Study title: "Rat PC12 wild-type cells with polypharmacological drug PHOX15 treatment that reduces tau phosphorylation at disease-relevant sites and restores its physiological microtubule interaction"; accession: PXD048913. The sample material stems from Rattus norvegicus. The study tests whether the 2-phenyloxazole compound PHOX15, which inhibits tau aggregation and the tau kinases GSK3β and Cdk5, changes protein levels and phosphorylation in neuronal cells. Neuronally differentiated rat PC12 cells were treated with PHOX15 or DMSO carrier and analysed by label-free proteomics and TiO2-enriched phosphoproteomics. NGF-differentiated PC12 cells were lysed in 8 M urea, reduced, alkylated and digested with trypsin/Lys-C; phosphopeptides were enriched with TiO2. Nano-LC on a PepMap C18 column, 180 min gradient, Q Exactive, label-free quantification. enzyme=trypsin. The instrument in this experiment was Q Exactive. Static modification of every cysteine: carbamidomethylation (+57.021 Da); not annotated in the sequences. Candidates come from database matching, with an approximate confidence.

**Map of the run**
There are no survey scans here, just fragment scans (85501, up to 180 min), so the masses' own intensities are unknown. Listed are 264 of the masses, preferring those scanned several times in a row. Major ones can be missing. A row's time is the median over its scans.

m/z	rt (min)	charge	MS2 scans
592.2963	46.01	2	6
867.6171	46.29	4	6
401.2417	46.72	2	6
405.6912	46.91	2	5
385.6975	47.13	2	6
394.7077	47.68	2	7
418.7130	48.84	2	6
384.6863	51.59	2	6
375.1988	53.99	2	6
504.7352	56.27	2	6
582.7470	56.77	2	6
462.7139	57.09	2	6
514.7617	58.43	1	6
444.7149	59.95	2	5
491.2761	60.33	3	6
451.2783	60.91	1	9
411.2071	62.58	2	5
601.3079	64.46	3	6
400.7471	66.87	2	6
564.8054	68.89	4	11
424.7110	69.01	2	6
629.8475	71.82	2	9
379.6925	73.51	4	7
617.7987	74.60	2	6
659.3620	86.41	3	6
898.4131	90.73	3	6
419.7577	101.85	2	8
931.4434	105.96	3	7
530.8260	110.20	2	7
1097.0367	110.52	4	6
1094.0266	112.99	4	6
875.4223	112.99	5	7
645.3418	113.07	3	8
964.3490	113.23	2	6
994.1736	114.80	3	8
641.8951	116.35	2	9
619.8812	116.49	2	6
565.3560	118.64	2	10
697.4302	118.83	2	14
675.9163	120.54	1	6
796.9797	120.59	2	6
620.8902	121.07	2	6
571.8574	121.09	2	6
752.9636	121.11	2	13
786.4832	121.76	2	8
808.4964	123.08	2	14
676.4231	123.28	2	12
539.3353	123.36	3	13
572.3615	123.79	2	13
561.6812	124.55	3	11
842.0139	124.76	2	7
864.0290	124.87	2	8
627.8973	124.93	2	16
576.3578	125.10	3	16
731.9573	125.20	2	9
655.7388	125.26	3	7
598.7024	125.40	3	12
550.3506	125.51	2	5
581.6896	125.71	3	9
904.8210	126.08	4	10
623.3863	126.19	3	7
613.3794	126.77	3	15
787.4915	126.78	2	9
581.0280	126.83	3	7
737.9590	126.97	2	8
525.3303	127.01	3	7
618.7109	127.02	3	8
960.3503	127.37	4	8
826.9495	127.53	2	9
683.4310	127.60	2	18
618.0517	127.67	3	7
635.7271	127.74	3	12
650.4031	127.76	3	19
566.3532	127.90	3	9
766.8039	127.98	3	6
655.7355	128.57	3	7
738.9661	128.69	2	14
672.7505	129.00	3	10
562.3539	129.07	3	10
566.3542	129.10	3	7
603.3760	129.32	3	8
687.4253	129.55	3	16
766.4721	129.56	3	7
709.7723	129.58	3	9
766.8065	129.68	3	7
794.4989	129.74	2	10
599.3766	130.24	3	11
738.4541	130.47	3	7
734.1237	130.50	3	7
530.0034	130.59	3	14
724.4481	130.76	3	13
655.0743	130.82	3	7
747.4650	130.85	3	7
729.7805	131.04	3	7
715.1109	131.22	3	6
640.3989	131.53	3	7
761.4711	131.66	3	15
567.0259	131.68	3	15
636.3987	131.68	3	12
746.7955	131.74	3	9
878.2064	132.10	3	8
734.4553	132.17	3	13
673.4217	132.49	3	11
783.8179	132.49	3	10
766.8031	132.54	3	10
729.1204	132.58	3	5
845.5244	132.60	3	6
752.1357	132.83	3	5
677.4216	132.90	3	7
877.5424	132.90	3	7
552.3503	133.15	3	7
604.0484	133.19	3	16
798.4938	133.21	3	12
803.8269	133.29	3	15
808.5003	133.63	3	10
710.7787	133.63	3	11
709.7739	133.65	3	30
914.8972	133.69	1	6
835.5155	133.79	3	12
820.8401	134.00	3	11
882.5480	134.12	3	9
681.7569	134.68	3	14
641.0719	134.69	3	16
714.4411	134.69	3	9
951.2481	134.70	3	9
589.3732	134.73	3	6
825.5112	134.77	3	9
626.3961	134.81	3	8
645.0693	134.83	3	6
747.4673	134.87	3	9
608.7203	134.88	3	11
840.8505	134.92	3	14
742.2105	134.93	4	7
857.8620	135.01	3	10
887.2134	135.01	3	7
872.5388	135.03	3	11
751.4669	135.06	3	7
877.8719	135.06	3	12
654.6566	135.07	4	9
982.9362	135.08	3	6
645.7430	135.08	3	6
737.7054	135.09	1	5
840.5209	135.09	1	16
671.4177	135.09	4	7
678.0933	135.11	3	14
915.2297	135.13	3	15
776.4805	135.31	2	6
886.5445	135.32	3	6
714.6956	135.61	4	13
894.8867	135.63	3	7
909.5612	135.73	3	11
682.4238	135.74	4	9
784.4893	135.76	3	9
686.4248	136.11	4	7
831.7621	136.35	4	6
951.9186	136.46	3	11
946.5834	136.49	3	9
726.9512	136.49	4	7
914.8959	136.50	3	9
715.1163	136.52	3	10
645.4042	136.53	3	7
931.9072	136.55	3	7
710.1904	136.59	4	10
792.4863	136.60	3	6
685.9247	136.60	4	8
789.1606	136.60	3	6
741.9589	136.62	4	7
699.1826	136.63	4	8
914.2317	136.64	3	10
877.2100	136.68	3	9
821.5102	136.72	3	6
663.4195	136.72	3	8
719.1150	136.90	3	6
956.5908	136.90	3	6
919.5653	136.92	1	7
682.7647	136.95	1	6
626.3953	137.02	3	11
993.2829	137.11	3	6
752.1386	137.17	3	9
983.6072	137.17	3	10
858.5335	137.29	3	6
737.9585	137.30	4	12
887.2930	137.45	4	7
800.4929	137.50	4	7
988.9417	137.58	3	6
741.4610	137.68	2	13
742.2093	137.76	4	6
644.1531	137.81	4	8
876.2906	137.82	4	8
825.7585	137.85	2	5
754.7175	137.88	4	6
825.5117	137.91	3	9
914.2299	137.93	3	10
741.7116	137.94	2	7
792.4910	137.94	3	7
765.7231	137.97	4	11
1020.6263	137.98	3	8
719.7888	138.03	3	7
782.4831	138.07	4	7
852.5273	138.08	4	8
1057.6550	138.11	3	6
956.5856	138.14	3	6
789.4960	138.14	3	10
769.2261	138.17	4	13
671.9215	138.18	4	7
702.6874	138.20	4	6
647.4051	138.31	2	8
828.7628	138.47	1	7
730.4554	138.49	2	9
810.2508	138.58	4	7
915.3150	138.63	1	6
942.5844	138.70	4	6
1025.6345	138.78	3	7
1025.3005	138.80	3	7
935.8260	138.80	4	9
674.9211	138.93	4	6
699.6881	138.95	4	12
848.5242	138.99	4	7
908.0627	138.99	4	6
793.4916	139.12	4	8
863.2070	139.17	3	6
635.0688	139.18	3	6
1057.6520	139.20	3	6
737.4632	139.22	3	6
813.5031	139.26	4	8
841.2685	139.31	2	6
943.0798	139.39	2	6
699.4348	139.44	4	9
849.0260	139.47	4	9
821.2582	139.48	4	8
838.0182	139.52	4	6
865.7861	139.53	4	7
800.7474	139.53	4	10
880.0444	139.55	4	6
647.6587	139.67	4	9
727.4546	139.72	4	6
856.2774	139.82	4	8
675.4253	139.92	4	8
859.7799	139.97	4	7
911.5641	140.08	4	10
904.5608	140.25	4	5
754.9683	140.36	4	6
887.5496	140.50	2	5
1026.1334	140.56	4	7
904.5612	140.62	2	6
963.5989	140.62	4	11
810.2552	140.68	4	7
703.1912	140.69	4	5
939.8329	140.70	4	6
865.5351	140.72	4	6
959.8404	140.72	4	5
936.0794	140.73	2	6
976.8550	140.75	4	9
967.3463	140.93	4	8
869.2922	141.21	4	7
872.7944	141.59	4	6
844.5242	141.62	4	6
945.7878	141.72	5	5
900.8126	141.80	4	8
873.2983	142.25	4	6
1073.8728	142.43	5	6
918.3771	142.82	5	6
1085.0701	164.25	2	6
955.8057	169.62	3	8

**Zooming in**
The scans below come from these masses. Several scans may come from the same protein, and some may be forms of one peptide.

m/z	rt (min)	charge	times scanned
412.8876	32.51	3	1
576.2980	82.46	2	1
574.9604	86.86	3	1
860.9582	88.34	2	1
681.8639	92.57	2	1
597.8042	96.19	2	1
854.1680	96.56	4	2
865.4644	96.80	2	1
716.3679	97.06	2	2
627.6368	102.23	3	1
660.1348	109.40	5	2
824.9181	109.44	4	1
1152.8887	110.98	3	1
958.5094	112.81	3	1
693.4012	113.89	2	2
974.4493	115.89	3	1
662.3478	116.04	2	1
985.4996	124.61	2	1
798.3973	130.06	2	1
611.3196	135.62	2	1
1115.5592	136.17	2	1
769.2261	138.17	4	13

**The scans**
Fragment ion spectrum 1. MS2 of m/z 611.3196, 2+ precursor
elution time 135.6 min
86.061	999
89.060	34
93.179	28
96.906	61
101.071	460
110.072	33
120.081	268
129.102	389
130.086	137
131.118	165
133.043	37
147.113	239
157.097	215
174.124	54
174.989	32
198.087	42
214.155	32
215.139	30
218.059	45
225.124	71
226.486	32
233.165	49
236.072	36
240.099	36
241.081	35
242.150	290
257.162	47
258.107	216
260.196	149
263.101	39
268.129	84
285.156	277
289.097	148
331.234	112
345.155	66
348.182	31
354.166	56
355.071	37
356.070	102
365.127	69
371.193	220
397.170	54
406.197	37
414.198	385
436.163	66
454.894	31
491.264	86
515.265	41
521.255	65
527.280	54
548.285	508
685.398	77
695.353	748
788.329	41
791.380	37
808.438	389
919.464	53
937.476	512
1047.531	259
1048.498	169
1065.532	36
Peaks accounted for: 101.071: immonium Q, 120.081: immonium F, 129.102: a(1), 130.086: y(1)-NH3, 133.043: immonium C(cam), 147.113: y(1), 157.097: b(1), 218.059: int. GC, 240.099: int. QE-H2O, 257.162: a(2), 258.107: int. QE, 260.196: y(2), 268.129: b(2)-NH3, 285.156: b(2), 289.097: int. GCA, 331.234: y(3), 348.182: y(6)^2, 365.127: int. FGC, 371.193: int. QEL, 397.170: b(3)-NH3, 414.198: b(3), 436.163: int. FGCA, 491.264: y(4), 527.280: b(4), 548.285: y(5), 695.353: y(6), 808.438: y(7), 919.464: y(8)-H2O, 937.476: y(8), 1047.531: y(9)-H2O, 1065.532: y(9)
Sequence: (+43.01)-LQELFGCAIK (strong)
Source protein: Arginine--tRNA ligase, cytoplasmic (Rars1, P40329)

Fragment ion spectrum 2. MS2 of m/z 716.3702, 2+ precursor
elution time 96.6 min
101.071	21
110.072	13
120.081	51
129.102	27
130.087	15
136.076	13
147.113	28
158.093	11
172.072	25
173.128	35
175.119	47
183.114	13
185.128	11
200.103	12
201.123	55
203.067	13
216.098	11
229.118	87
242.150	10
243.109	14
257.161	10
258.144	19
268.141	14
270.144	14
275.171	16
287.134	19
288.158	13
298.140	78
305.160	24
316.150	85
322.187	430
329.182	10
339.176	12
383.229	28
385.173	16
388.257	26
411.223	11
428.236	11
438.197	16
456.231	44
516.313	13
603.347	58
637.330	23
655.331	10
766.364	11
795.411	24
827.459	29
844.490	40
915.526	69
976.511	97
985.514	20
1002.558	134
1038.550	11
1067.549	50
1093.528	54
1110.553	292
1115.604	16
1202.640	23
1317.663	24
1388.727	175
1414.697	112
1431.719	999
Peaks accounted for: 120.081: immonium F, 158.093: y(1)-NH3, 172.072: b(2), 175.119: y(1), 200.103: int. AAG, 243.109: b(3), 268.141: b(6)-H2O^2, 298.140: int. LSD-H2O, 305.160: y(2)-NH3, 316.150: int. LSD, 322.187: y(2), 428.236: a(5), 456.231: b(5), 637.330: y(5), 655.331: int. PLELSD, 795.411: b(8), 976.511: y(8), 1093.528: b(11)-NH3, 1110.553: b(11)
Sequence: (+43.01)-GAAGRPLELSDFR (strong)
Source protein: Lamina-associated polypeptide 2, isoform beta (Tmpo, Q62733)

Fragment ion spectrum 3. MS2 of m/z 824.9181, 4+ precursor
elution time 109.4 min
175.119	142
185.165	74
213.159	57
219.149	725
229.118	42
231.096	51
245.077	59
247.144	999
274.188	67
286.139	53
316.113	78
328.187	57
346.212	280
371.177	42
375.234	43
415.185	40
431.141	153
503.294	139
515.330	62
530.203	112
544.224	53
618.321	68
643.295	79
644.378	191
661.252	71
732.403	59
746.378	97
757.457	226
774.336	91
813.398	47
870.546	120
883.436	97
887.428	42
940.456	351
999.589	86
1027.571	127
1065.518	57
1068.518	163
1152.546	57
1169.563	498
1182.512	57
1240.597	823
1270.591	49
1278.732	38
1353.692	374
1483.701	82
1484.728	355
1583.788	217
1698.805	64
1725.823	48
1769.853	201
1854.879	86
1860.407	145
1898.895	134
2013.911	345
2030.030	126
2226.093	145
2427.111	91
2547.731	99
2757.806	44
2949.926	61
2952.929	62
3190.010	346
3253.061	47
Peaks accounted for: 175.119: y(1), 274.188: y(2), 515.330: y(4), 644.378: y(5), 757.457: y(6), 870.546: y(7), 999.589: y(8), 1270.591: b(22)^2, 1725.823: b(15), 1854.879: b(16), 2427.111: b(21)
Sequence: TDKPRPEDKDDLDVTELSNEELLEQLVR (strong)
Source protein: Lamina-associated polypeptide 2, isoform beta (Tmpo, Q62733)
Further peaks fit a co-eluting peptide: VFVLDEADVMIATQGHQDQSIR, charge 3, m/z 824.75; its peaks: 247.144: b(2), 346.212: b(3), 375.234: y(3), 503.294: y(4), 618.321: y(5), 746.378: y(6), 883.436: y(7), 940.456: y(8), 1068.518: y(9), 1169.563: y(10), 1240.597: y(11), 1353.692: y(12), 1484.728: y(13), 1583.788: y(14), 1769.853: y(16), 1898.895: y(17), 2226.093: y(20)

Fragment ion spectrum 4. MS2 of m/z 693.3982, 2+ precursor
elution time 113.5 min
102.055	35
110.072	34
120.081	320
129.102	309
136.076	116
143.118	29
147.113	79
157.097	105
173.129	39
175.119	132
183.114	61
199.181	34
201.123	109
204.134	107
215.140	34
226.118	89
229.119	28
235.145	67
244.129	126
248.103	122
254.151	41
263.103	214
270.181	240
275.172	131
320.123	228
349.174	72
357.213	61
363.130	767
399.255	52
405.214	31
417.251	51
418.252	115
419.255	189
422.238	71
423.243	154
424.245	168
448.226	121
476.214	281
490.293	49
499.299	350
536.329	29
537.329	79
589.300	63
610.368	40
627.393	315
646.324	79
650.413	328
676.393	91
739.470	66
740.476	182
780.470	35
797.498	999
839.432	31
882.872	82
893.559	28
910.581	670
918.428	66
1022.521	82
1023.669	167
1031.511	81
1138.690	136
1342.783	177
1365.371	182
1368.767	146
Peaks accounted for: 120.081: immonium F, 175.119: y(1), 201.123: int. DI-CO, 229.119: int. DI, 248.103: b(2), 263.103: int. FD, 363.130: b(3), 399.255: y(7)^2, 476.214: b(4), 499.299: y(4), 589.300: b(5), 610.368: y(5)-NH3, 627.393: y(5), 646.324: b(6), 740.476: y(6), 780.470: y(7)-NH3, 797.498: y(7), 893.559: y(8)-NH3, 910.581: y(8), 1023.669: y(9), 1138.690: y(10)
Sequence: (+43.01)-GFDILGIKPVQR (strong)
Source protein: Arginine--tRNA ligase, cytoplasmic (Rars1, P40329)

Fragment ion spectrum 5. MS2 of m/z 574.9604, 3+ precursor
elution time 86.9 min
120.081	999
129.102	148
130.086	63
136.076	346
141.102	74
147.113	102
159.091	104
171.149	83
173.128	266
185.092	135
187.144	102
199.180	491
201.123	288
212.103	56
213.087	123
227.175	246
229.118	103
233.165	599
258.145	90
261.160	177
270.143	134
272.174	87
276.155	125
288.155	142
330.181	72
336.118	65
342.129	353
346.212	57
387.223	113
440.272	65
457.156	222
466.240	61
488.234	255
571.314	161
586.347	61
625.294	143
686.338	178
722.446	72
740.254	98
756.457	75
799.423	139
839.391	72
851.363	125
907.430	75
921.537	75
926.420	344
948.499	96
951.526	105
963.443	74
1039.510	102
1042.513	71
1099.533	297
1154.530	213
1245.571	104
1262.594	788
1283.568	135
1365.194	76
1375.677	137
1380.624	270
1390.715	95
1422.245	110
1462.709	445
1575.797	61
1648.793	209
Peaks accounted for: 120.081: immonium F, 129.102: y(1)-H2O, 130.086: y(1)-NH3, 136.076: immonium Y, 147.113: y(1), 173.128: int. LS-CO, 201.123: int. LS, 229.118: int. LD, 233.165: a(2), 261.160: b(2), 330.181: b(3)-H2O, 336.118: int. YGD, 440.272: y(3), 571.314: y(4), 686.338: y(5), 799.423: y(6), 1042.513: y(8), 1099.533: y(9), 1245.571: y(10)-NH3, 1262.594: y(10), 1375.677: y(11), 1462.709: y(12), 1575.797: y(13)
Sequence: FLSLYGDQLDMHRK (very strong)
Source protein: a variant or close relative of Isochorismatase domain-containing protein 1 (Isoc1, Q6I7R3)
Further peaks fit a co-eluting peptide: LLDPEDISVDHPDEK, charge 3, m/z 574.61; its peaks: 227.175: b(2), 276.155: y(2), 488.234: y(4), 625.294: y(5), 839.391: y(7), 926.420: y(8), 1039.510: y(9), 1154.530: y(10), 1283.568: y(11), 1380.624: y(12)

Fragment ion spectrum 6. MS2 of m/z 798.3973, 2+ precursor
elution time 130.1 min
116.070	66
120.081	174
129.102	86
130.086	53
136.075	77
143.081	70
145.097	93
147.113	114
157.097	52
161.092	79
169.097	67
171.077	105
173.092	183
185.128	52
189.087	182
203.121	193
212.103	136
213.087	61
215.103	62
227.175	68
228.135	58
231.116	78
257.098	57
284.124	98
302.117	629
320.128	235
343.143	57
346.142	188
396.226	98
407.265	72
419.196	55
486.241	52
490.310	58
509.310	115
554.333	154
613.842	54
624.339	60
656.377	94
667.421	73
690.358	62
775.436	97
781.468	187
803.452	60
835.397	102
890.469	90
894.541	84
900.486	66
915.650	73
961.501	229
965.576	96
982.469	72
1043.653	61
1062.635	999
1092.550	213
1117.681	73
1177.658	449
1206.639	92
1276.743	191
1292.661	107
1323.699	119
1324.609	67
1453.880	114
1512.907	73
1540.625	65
Peaks accounted for: 129.102: y(1)-H2O, 130.086: y(1)-NH3, 145.097: a(2), 147.113: y(1), 173.092: b(2), 486.241: b(5)-H2O, 490.310: y(4), 775.436: y(7), 890.469: y(8), 961.501: y(9), 1092.550: y(10), 1292.661: y(12)
Sequence: TAMSLMADLGDLMVK (very strong)
Source protein: 1-acyl-sn-glycerol-3-phosphate acyltransferase (Agpat2, A6JTG5)
Further peaks fit a co-eluting peptide: STMVDPAINLFFLK, charge 2, m/z 798.43; its peaks: 189.087: b(2), 320.128: b(3), 407.265: y(3), 419.196: b(4), 554.333: y(4), 667.421: y(5), 894.541: y(7), 1062.635: y(9), 1177.658: y(10)

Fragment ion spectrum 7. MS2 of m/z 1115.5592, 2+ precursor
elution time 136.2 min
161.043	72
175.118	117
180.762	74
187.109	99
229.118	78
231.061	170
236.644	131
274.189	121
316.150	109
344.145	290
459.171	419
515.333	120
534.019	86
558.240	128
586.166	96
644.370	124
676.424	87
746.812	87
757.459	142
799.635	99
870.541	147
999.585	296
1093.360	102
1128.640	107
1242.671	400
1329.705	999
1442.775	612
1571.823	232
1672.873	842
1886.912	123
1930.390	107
Compared with scan 3, the neutral mass is about 1066.54 Da lighter. Recurring here: scan 3's y(1), y(2), y(4), y(5), y(6), y(7) and y(8).
Peaks accounted for: 175.118: y(1), 229.118: int. DL, 231.061: b(2), 274.189: y(2), 316.150: a(3), 344.145: b(3), 459.171: b(4), 515.333: y(4), 558.240: b(5), 644.370: y(5), 757.459: y(6), 870.541: y(7), 999.585: y(8), 1128.640: y(9), 1242.671: y(10), 1329.705: y(11), 1442.775: y(12), 1571.823: y(13), 1672.873: y(14)
Sequence: DDLDVTELSNEELLEQLVR (very strong)
Source protein: Lamina-associated polypeptide 2, isoform beta (Tmpo, Q62733)

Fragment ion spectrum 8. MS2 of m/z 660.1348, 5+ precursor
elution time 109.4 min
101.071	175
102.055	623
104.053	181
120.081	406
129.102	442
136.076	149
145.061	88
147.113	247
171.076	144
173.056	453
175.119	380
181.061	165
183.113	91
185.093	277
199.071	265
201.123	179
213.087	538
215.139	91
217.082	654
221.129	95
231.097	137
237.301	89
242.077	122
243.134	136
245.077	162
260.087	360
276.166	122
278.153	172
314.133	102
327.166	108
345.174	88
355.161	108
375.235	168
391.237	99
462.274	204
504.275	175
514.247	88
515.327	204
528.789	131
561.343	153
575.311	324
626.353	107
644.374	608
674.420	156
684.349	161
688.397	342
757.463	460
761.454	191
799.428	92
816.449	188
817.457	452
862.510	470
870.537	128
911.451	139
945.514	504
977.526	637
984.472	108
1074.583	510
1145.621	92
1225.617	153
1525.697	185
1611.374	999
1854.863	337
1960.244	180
The same neutral mass as scan 3, at another charge and at about the same time. Recurring here: scan 3's b(16), y(1), y(4), y(5), y(6) and y(7).
Peaks accounted for: 101.071: immonium Q, 102.055: immonium E, 175.119: y(1), 199.071: b(2)-H2O, 217.082: b(2), 327.166: b(3)-H2O, 345.174: b(3), 515.327: y(4), 626.353: y(5)-H2O, 644.374: y(5), 757.463: y(6), 870.537: y(7), 984.472: b(17)^2, 1525.697: b(13), 1854.863: b(16)
Sequence: TDKPRPEDKDDLDVTELSNEELLEQLVR (strong)
Source protein: Lamina-associated polypeptide 2, isoform beta (Tmpo, Q62733)
Further peaks fit a co-eluting peptide: DEPDTSLVALMK, charge 2, m/z 659.83; its peaks: 147.113: y(1), 245.077: b(2), 278.153: y(2), 391.237: y(3), 462.274: y(4), 561.343: y(5), 674.420: y(6), 761.454: y(7), 977.526: y(9), 1074.583: y(10)

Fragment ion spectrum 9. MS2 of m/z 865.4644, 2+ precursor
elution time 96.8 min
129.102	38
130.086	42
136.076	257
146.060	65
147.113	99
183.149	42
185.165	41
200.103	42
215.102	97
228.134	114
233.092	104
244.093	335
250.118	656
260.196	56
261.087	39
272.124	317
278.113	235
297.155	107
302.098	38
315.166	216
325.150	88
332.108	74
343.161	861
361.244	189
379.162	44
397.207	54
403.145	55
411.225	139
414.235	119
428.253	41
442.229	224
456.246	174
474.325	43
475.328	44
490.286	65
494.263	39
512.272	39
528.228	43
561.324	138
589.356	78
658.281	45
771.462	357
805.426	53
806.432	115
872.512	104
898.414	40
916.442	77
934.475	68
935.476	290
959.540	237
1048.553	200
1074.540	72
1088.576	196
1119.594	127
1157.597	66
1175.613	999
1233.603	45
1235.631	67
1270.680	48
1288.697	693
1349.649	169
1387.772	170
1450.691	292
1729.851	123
Peaks accounted for: 129.102: y(1)-H2O, 130.086: y(1)-NH3, 147.113: y(1), 215.102: b(2), 228.134: int. GAV, 244.093: int. DGA, 260.196: y(2), 272.124: b(3), 315.166: a(4), 325.150: b(4)-H2O, 343.161: b(4), 361.244: y(3), 411.225: int. PIAE, 414.235: a(5), 442.229: b(5), 490.286: y(4), 512.272: int. PIAET, 561.324: y(5), 771.462: y(7), 872.512: y(8), 959.540: y(9), 1088.576: y(10), 1157.597: y(11)-H2O, 1175.613: y(11), 1270.680: y(12)-H2O, 1288.697: y(12), 1387.772: y(13)
Sequence: VDGAVISESTPIAETIK (very strong)
Source protein: Lamina-associated polypeptide 2, isoform beta (Tmpo, Q62733)
Further peaks fit a co-eluting peptide: NYTDDAIETDDLTIK, charge 2, m/z 863.90; its peaks: 278.113: b(2), 379.162: b(3), 474.325: y(4), 589.356: y(5), 805.426: y(7), 934.475: y(8)

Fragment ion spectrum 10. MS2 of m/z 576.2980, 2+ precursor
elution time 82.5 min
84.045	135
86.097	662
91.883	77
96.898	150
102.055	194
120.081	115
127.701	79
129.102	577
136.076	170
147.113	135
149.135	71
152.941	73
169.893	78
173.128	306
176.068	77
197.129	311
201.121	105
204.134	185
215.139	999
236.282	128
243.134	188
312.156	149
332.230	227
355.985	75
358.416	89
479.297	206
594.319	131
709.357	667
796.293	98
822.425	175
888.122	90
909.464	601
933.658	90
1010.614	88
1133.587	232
Peaks accounted for: 84.045: immonium E-H2O, 86.097: immonium L/I, 102.055: a(1), 120.081: immonium F, 129.102: y(1)-H2O, 147.113: y(1), 173.128: int. LS-CO, 201.121: int. LS, 204.134: y(2), 215.139: a(2), 243.134: b(2), 312.156: b(3)-H2O, 332.230: y(3), 479.297: y(4), 594.319: y(5), 709.357: y(6), 822.425: y(7), 909.464: y(8)
Sequence: ELSLDDFKGK (very strong)
Source protein: Thioredoxin-dependent peroxide reductase, mitochondrial (Prdx3, Q9Z0V6)

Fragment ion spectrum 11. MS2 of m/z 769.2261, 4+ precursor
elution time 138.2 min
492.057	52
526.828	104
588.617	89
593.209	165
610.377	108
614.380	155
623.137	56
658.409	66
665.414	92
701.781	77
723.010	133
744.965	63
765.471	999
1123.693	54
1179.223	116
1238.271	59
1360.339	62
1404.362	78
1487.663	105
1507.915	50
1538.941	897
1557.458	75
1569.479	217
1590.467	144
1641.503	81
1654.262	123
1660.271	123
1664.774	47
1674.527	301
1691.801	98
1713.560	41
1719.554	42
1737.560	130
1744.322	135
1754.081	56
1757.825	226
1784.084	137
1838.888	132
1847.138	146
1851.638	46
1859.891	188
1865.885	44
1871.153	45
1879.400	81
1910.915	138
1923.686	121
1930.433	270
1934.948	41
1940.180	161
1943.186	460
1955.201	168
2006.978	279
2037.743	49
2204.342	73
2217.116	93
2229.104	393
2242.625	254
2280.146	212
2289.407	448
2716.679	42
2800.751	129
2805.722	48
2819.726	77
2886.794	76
Peaks accounted for: no assignments
Sequence: none found

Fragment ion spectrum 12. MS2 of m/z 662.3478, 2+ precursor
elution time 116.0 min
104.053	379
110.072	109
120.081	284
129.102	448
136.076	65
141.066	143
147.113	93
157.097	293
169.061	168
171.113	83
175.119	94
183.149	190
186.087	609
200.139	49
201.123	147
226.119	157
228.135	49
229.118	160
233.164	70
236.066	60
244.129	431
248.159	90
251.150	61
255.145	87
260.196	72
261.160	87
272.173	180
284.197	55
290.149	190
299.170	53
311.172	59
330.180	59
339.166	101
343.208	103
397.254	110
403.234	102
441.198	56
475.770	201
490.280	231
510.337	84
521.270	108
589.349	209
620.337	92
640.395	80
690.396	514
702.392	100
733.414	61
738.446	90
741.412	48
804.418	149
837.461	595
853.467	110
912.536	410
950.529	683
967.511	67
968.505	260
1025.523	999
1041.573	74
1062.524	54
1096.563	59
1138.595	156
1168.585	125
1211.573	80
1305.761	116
Peaks accounted for: 104.053: immonium M, 120.081: immonium F, 169.061: b(2)-NH3, 171.113: int. LG, 175.119: y(1), 186.087: b(2), 200.139: int. NL-CO, 201.123: int. TV, 228.135: int. NL, 255.145: y(2)-NH3, 272.173: y(2), 299.170: b(3), 339.166: b(4)-NH3, 343.208: y(3), 490.280: y(4), 589.349: y(5), 690.396: y(6), 837.461: y(7), 968.505: y(8), 1025.523: y(9), 1138.595: y(10)
Sequence: ANLGMFTVFAPR (very strong)
Source protein: Structural maintenance of chromosomes flexible hinge domain containing 1 (Smchd1, A0A8I6GAU4)

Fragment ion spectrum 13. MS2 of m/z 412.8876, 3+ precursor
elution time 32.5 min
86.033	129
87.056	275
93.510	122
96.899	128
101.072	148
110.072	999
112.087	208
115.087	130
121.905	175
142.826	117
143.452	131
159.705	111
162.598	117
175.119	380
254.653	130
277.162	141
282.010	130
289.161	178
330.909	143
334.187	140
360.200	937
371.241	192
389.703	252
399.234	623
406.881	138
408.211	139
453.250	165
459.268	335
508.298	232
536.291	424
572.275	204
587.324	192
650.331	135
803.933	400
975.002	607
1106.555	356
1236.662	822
Peaks accounted for: 87.056: immonium N, 101.072: immonium Q, 110.072: immonium H, 112.087: immonium R-NH3, 175.119: y(1), 289.161: y(2), 360.200: y(3), 371.241: a(3), 389.703: b(6)^2, 399.234: b(3), 406.881: precursor-H2O^3, 459.268: y(4), 508.298: a(4), 536.291: b(4), 587.324: y(5), 650.331: b(5)
Sequence: RIEHNQVANR (strong)
Source protein: a variant or close relative of Lamina-associated polypeptide 2, isoform beta (Tmpo, Q62733)

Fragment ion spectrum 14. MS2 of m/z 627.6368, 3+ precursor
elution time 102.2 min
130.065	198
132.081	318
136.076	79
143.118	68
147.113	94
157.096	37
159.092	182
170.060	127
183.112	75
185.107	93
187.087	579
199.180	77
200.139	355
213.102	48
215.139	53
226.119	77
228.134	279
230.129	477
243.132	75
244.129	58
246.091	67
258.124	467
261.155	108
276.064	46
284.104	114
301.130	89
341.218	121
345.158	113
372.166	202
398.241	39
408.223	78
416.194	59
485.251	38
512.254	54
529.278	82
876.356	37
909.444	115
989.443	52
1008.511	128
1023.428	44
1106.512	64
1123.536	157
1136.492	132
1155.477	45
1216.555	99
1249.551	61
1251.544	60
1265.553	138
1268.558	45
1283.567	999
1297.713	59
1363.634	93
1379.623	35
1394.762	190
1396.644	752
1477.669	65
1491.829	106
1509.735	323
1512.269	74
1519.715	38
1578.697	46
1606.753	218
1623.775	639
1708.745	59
Peaks accounted for: 147.113: y(1), 159.092: immonium W, 200.139: int. NL-CO, 228.134: int. NL, 230.129: a(2), 244.129: y(2)-NH3, 258.124: b(2), 261.155: y(2), 276.064: int. CD, 301.130: int. WN, 341.218: int. NLI, 372.166: b(3), 408.223: y(3), 485.251: b(4), 909.444: y(7), 1008.511: y(8), 1106.512: y(9)-NH3, 1123.536: y(9), 1265.553: y(10)-H2O, 1283.567: y(10), 1379.623: y(11)-NH3, 1396.644: y(11), 1509.735: y(12), 1606.753: y(13)-NH3, 1623.775: y(13)
Sequence: AWNLICDVSREEFNK (very strong)
Source protein: Arginine--tRNA ligase, cytoplasmic (Rars1, P40329)

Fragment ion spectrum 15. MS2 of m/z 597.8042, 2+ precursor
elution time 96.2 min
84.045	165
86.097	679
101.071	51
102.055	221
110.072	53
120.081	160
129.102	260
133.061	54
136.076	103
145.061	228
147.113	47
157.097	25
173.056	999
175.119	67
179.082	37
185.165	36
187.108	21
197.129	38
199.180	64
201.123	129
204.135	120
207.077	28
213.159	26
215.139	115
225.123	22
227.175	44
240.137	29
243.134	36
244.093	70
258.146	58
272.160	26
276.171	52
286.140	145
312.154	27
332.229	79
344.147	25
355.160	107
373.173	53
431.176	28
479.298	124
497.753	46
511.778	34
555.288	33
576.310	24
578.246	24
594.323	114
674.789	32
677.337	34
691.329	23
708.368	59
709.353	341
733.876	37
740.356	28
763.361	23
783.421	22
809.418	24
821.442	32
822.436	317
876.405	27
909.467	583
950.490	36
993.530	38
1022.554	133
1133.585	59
Against scan 10, the neutral mass is about 43.01 Da heavier. The peaks in common include scan 10's y(1), y(2), y(3), y(4), y(5), y(6), y(7) and y(8). Shifted by that mass: scan 10's b(2) to 286.140.
Peaks accounted for: 84.045: immonium E-H2O, 86.097: immonium L/I, 102.055: immonium E, 120.081: immonium F, 129.102: y(1)-H2O, 145.061: a(1), 147.113: y(1), 173.056: b(1), 187.108: y(2)-NH3, 201.123: int. LS, 204.135: y(2), 258.146: a(2), 276.171: int. FK, 286.140: b(2), 332.229: y(3), 344.147: int. LDD, 355.160: b(3)-H2O, 373.173: b(3), 431.176: int. SLDD, 479.298: y(4), 511.778: y(9)^2, 576.310: y(5)-H2O, 594.323: y(5), 709.353: y(6), 822.436: y(7), 909.467: y(8), 1022.554: y(9)
Sequence: (+43.01)-ELSLDDFKGK (strong)
Source protein: Thioredoxin-dependent peroxide reductase, mitochondrial (Prdx3, Q9Z0V6)

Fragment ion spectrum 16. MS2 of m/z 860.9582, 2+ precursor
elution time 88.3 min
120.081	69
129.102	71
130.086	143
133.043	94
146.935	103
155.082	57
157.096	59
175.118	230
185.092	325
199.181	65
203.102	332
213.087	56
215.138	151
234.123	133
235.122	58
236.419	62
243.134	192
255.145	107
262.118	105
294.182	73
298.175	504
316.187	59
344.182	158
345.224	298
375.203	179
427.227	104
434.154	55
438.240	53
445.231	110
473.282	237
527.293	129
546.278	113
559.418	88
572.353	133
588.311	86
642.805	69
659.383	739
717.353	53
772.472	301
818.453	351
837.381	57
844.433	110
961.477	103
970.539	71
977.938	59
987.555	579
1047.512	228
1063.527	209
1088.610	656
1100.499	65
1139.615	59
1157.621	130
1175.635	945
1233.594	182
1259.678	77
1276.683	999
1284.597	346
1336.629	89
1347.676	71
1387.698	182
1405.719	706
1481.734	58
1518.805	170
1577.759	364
Peaks accounted for: 175.118: y(1), 185.092: b(2)-H2O, 203.102: b(2), 215.138: int. TL, 243.134: int. LE, 298.175: b(3)-H2O, 316.187: b(3), 344.182: int. TLE, 345.224: y(3), 427.227: b(4)-H2O, 445.231: b(4), 473.282: y(4), 546.278: b(5), 572.353: y(5), 588.311: y(11)^2, 659.383: y(6), 772.472: y(7), 970.539: y(9)-NH3, 987.555: y(9), 1088.610: y(10), 1157.621: y(11)-H2O, 1175.635: y(11), 1259.678: y(12)-NH3, 1276.683: y(12), 1387.698: y(13)-H2O, 1405.719: y(13), 1518.805: y(14)
Sequence: TTLETSTQSISVQGIR (very strong)
Source protein: Structural maintenance of chromosomes flexible hinge domain containing 1 (Smchd1, A0A8I6GAU4)

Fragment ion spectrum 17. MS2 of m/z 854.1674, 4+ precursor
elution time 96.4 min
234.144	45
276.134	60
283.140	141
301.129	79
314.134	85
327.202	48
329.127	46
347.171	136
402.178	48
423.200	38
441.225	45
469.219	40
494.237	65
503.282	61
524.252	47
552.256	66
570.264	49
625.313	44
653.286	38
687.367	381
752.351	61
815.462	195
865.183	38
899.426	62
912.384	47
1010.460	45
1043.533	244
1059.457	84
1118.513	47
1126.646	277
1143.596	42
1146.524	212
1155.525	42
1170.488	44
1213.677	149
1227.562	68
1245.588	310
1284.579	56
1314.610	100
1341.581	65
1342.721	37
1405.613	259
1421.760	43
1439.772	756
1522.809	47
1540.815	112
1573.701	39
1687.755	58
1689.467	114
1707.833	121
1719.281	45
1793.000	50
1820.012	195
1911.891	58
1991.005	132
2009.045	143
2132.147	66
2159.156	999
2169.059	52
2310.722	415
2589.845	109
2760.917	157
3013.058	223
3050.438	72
Peaks accounted for: 234.144: y(2), 276.134: int. FQ, 283.140: int. PAN, 301.129: int. NW, 314.134: int. PES, 329.127: int. CPA, 347.171: b(3), 402.178: int. NWT, 423.200: int. FQF, 469.219: int. PANW, 494.237: b(4), 503.282: y(5), 570.264: int. PANWT, 687.367: y(7), 815.462: y(8), 1126.646: y(11), 1146.524: b(10), 1213.677: y(12), 1245.588: b(11), 1342.721: y(13), 1405.613: b(12), 1421.760: y(14)-H2O, 1439.772: y(14), 1522.809: y(15)-H2O, 1540.815: y(15), 1573.701: b(14), 1687.755: b(15), 1991.005: y(19)-H2O, 2009.045: y(19), 2169.059: y(20), 3050.438: y(28)-NH3
Sequence: AFQFVETHGEVCPANWTPESPTIKPSPTASK (very strong)
Source protein: Thioredoxin-dependent peroxide reductase, mitochondrial (Prdx3, Q9Z0V6)

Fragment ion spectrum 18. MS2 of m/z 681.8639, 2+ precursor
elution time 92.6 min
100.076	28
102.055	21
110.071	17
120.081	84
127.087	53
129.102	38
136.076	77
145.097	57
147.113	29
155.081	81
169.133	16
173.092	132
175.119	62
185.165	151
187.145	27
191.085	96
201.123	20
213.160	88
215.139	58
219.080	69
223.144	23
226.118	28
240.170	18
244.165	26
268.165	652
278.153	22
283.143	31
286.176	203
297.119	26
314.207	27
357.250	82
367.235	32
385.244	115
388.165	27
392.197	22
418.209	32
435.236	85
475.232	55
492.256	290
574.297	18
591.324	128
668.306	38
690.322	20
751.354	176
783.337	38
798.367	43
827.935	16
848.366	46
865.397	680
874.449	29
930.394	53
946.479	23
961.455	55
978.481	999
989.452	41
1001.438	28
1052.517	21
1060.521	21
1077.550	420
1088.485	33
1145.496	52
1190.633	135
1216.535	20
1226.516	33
Peaks accounted for: 136.076: immonium Y, 145.097: a(2), 155.081: b(2)-H2O, 173.092: b(2), 175.119: y(1), 185.165: int. LV-CO, 187.145: int. TL-CO, 213.160: int. LV, 215.139: int. TL, 268.165: b(3)-H2O, 286.176: b(3), 314.207: int. TLV, 357.250: a(4), 367.235: b(4)-H2O, 385.244: b(4), 388.165: int. LNC, 418.209: y(3)-NH3, 435.236: y(3), 475.232: y(4)-NH3, 492.256: y(4), 574.297: y(5)-NH3, 591.324: y(5), 751.354: y(6), 848.366: y(7)-NH3, 865.397: y(7), 961.455: y(8)-NH3, 978.481: y(8), 1060.521: y(9)-NH3, 1077.550: y(9), 1190.633: y(10)
Sequence: ATLVLNCVGPYR (very strong)
Source protein: Saccharopine dehydrogenase-like oxidoreductase (Sccpdh, Q6AY30)
Further peaks fit a co-eluting peptide: M(+15.99)AGSAFDFENMK, charge 2, m/z 682.29; its peaks: 147.113: y(1), 219.080: b(2), 278.153: y(2), 392.197: y(3), 668.306: y(5), 783.337: y(6), 1001.438: y(8), 1145.496: y(10), 1216.535: y(11)

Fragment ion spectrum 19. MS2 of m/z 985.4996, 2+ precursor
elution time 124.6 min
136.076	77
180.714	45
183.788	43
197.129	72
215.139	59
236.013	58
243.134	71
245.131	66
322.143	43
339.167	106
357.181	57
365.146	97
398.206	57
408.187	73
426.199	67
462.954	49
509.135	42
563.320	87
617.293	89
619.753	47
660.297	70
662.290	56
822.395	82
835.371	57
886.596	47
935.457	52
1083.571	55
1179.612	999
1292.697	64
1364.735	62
Peaks accounted for: 136.076: immonium Y, 215.139: a(2), 243.134: b(2), 245.131: int. PF, 322.143: int. SYA, 339.167: b(3)-H2O, 357.181: b(3), 365.146: int. NSY, 426.199: b(4)-H2O, 563.320: y(5), 617.293: int. PFLGSD, 660.297: b(6)-H2O, 822.395: y(8), 1179.612: y(11), 1292.697: y(12)
Sequence: ELNSYAIPFLGSDMSVVK (strong)
Source protein: Saccharopine dehydrogenase-like oxidoreductase (Sccpdh, Q6AY30)

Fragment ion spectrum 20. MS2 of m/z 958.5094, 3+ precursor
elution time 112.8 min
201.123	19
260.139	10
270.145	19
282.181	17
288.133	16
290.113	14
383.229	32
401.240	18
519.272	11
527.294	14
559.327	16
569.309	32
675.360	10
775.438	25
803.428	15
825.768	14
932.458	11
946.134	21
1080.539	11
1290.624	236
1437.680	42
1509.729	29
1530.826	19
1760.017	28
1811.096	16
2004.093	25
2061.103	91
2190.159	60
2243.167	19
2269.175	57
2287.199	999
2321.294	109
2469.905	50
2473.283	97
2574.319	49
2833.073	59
Peaks accounted for: 201.123: b(2), 260.139: int. TW-CO, 282.181: b(3)-H2O, 288.133: int. TW, 383.229: b(4)-H2O, 401.240: b(4), 569.309: b(5)-H2O, 1530.826: y(15)-NH3, 1760.017: y(17), 2004.093: y(19), 2061.103: y(20), 2190.159: y(21), 2269.175: y(22)-H2O, 2287.199: y(22), 2473.283: y(23), 2574.319: y(24)
Sequence: LSVTWPEGDELVPNEVRPAGTPIGALR (strong)
Source protein: Structural maintenance of chromosomes flexible hinge domain containing 1 (Smchd1, A0A8I6GAU4)
Further peaks fit a co-eluting peptide: YGSVAFPNFEQGVACLR, charge 2, m/z 957.96; its peaks: 519.272: y(4), 675.360: y(6), 932.458: y(8), 1290.624: y(11)

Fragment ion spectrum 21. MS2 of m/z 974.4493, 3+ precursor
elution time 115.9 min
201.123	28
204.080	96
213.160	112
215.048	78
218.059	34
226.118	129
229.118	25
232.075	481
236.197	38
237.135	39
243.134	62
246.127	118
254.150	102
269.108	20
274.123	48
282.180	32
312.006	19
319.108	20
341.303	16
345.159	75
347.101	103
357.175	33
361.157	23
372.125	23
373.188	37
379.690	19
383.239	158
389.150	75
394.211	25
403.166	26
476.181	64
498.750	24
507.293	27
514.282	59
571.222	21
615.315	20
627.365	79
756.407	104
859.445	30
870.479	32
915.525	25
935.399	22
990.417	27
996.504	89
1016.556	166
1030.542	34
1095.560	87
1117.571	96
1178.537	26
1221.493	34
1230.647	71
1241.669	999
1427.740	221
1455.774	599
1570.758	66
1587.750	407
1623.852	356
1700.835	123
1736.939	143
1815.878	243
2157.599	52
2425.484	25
Peaks accounted for: 201.123: int. ID-CO, 204.080: a(2), 218.059: int. CG, 226.118: int. PQ, 229.118: int. ID, 232.075: b(2), 237.135: int. HV, 243.134: int. IE, 246.127: int. CI-CO, 269.108: int. MH, 274.123: int. CI, 345.159: b(3), 347.101: int. CGE, 357.175: int. IEN, 361.157: int. SCI, 373.188: int. PQF, 383.239: y(3), 389.150: int. CID, 403.166: int. CIE, 476.181: int. SCID, 514.282: y(4), 571.222: b(5)-NH3, 615.315: int. PQFLE, 627.365: y(5), 756.407: y(6), 1016.556: y(8), 1221.493: b(11), 1241.669: y(10), 1427.740: y(12), 1570.758: y(13)-NH3, 1587.750: y(13), 1700.835: y(14), 1815.878: y(15)
Sequence: ACIENGTSCIDICGEPQFLELMHVK (very strong)
Source protein: Saccharopine dehydrogenase-like oxidoreductase (Sccpdh, Q6AY30)
Further peaks fit a co-eluting peptide: LVLPAPQISDAELQEVVK, charge 2, m/z 975.05; its peaks: 213.160: b(2), 1030.542: y(9), 1117.571: y(10), 1455.774: y(13), 1623.852: y(15), 1736.939: y(16)

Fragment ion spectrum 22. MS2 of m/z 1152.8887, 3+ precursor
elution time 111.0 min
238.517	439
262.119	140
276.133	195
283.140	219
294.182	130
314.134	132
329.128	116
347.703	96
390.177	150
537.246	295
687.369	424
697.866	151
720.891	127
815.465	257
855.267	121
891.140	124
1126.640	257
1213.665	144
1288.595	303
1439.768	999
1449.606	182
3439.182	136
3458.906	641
Peaks accounted for: 262.119: b(2), 276.133: int. FQ, 283.140: int. PAN, 314.134: int. PES, 329.128: int. CPA, 390.177: b(3), 537.246: b(4), 687.369: y(7), 815.465: y(8), 1126.640: y(11), 1213.665: y(12), 1288.595: b(11), 1439.768: y(14)
Sequence: (+43.01)-AFQFVETHGEVCPANWTPESPTIKPSPTASK (very weak)
Source protein: Thioredoxin-dependent peroxide reductase, mitochondrial (Prdx3, Q9Z0V6), if the peptide is right

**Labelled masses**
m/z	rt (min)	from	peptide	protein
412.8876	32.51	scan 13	RIEHNQVANR	a variant or close relative of Tmpo
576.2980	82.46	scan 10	ELSLDDFKGK	Prdx3
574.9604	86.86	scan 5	FLSLYGDQLDMHRK	a variant or close relative of Isoc1
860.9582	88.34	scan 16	TTLETSTQSISVQGIR	Smchd1
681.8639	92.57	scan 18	ATLVLNCVGPYR	Sccpdh
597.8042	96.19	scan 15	(+43.01)-ELSLDDFKGK	Prdx3
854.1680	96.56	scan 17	AFQFVETHGEVCPANWTPESPTIKPSPTASK	Prdx3
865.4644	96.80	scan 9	VDGAVISESTPIAETIK	Tmpo
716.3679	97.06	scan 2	(+43.01)-GAAGRPLELSDFR	Tmpo
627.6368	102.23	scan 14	AWNLICDVSREEFNK	Rars1
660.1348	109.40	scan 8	TDKPRPEDKDDLDVTELSNEELLEQLVR	Tmpo
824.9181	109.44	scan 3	TDKPRPEDKDDLDVTELSNEELLEQLVR	Tmpo
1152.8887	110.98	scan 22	(+43.01)-AFQFVETHGEVCPANWTPESPTIKPSPTASK (only a guess)	Prdx3, if the peptide is right
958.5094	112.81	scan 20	LSVTWPEGDELVPNEVRPAGTPIGALR	Smchd1
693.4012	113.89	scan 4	(+43.01)-GFDILGIKPVQR	Rars1
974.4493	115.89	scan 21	ACIENGTSCIDICGEPQFLELMHVK	Sccpdh
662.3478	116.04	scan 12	ANLGMFTVFAPR	Smchd1
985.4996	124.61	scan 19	ELNSYAIPFLGSDMSVVK	Sccpdh
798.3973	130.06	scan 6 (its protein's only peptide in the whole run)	TAMSLMADLGDLMVK	Agpat2 (rests on one peptide)
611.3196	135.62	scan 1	(+43.01)-LQELFGCAIK	Rars1
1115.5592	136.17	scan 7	DDLDVTELSNEELLEQLVR	Tmpo
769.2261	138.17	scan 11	unknown	-

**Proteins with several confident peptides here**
- Scans 1, 4 and 14: 3 peptides of Arginine--tRNA ligase, cytoplasmic (Rars1, P40329). These scans cover residues 80-89, 307-321 and 648-659 of its 660 residues.
- Scans 2, 3, 7, 8, 9 and 13: 5 peptides of Lamina-associated polypeptide 2, isoform beta (Tmpo, Q62733) or of its close relatives.
- Scans 10, 15 and 17: 2 peptides of Thioredoxin-dependent peroxide reductase, mitochondrial (Prdx3, Q9Z0V6). These scans cover residues 85-94 and 219-249 of its 257 residues. Scan 22 may belong here too.
- Scans 12, 16 and 20: 3 peptides of Structural maintenance of chromosomes flexible hinge domain containing 1 (Smchd1, A0A8I6GAU4). These scans cover residues 779-805, 1294-1309 and 1411-1422 of its 2092 residues.
- Scans 18, 19 and 21: 3 peptides of Saccharopine dehydrogenase-like oxidoreductase (Sccpdh, Q6AY30). These scans cover residues 92-103, 112-136 and 240-257 of its 429 residues.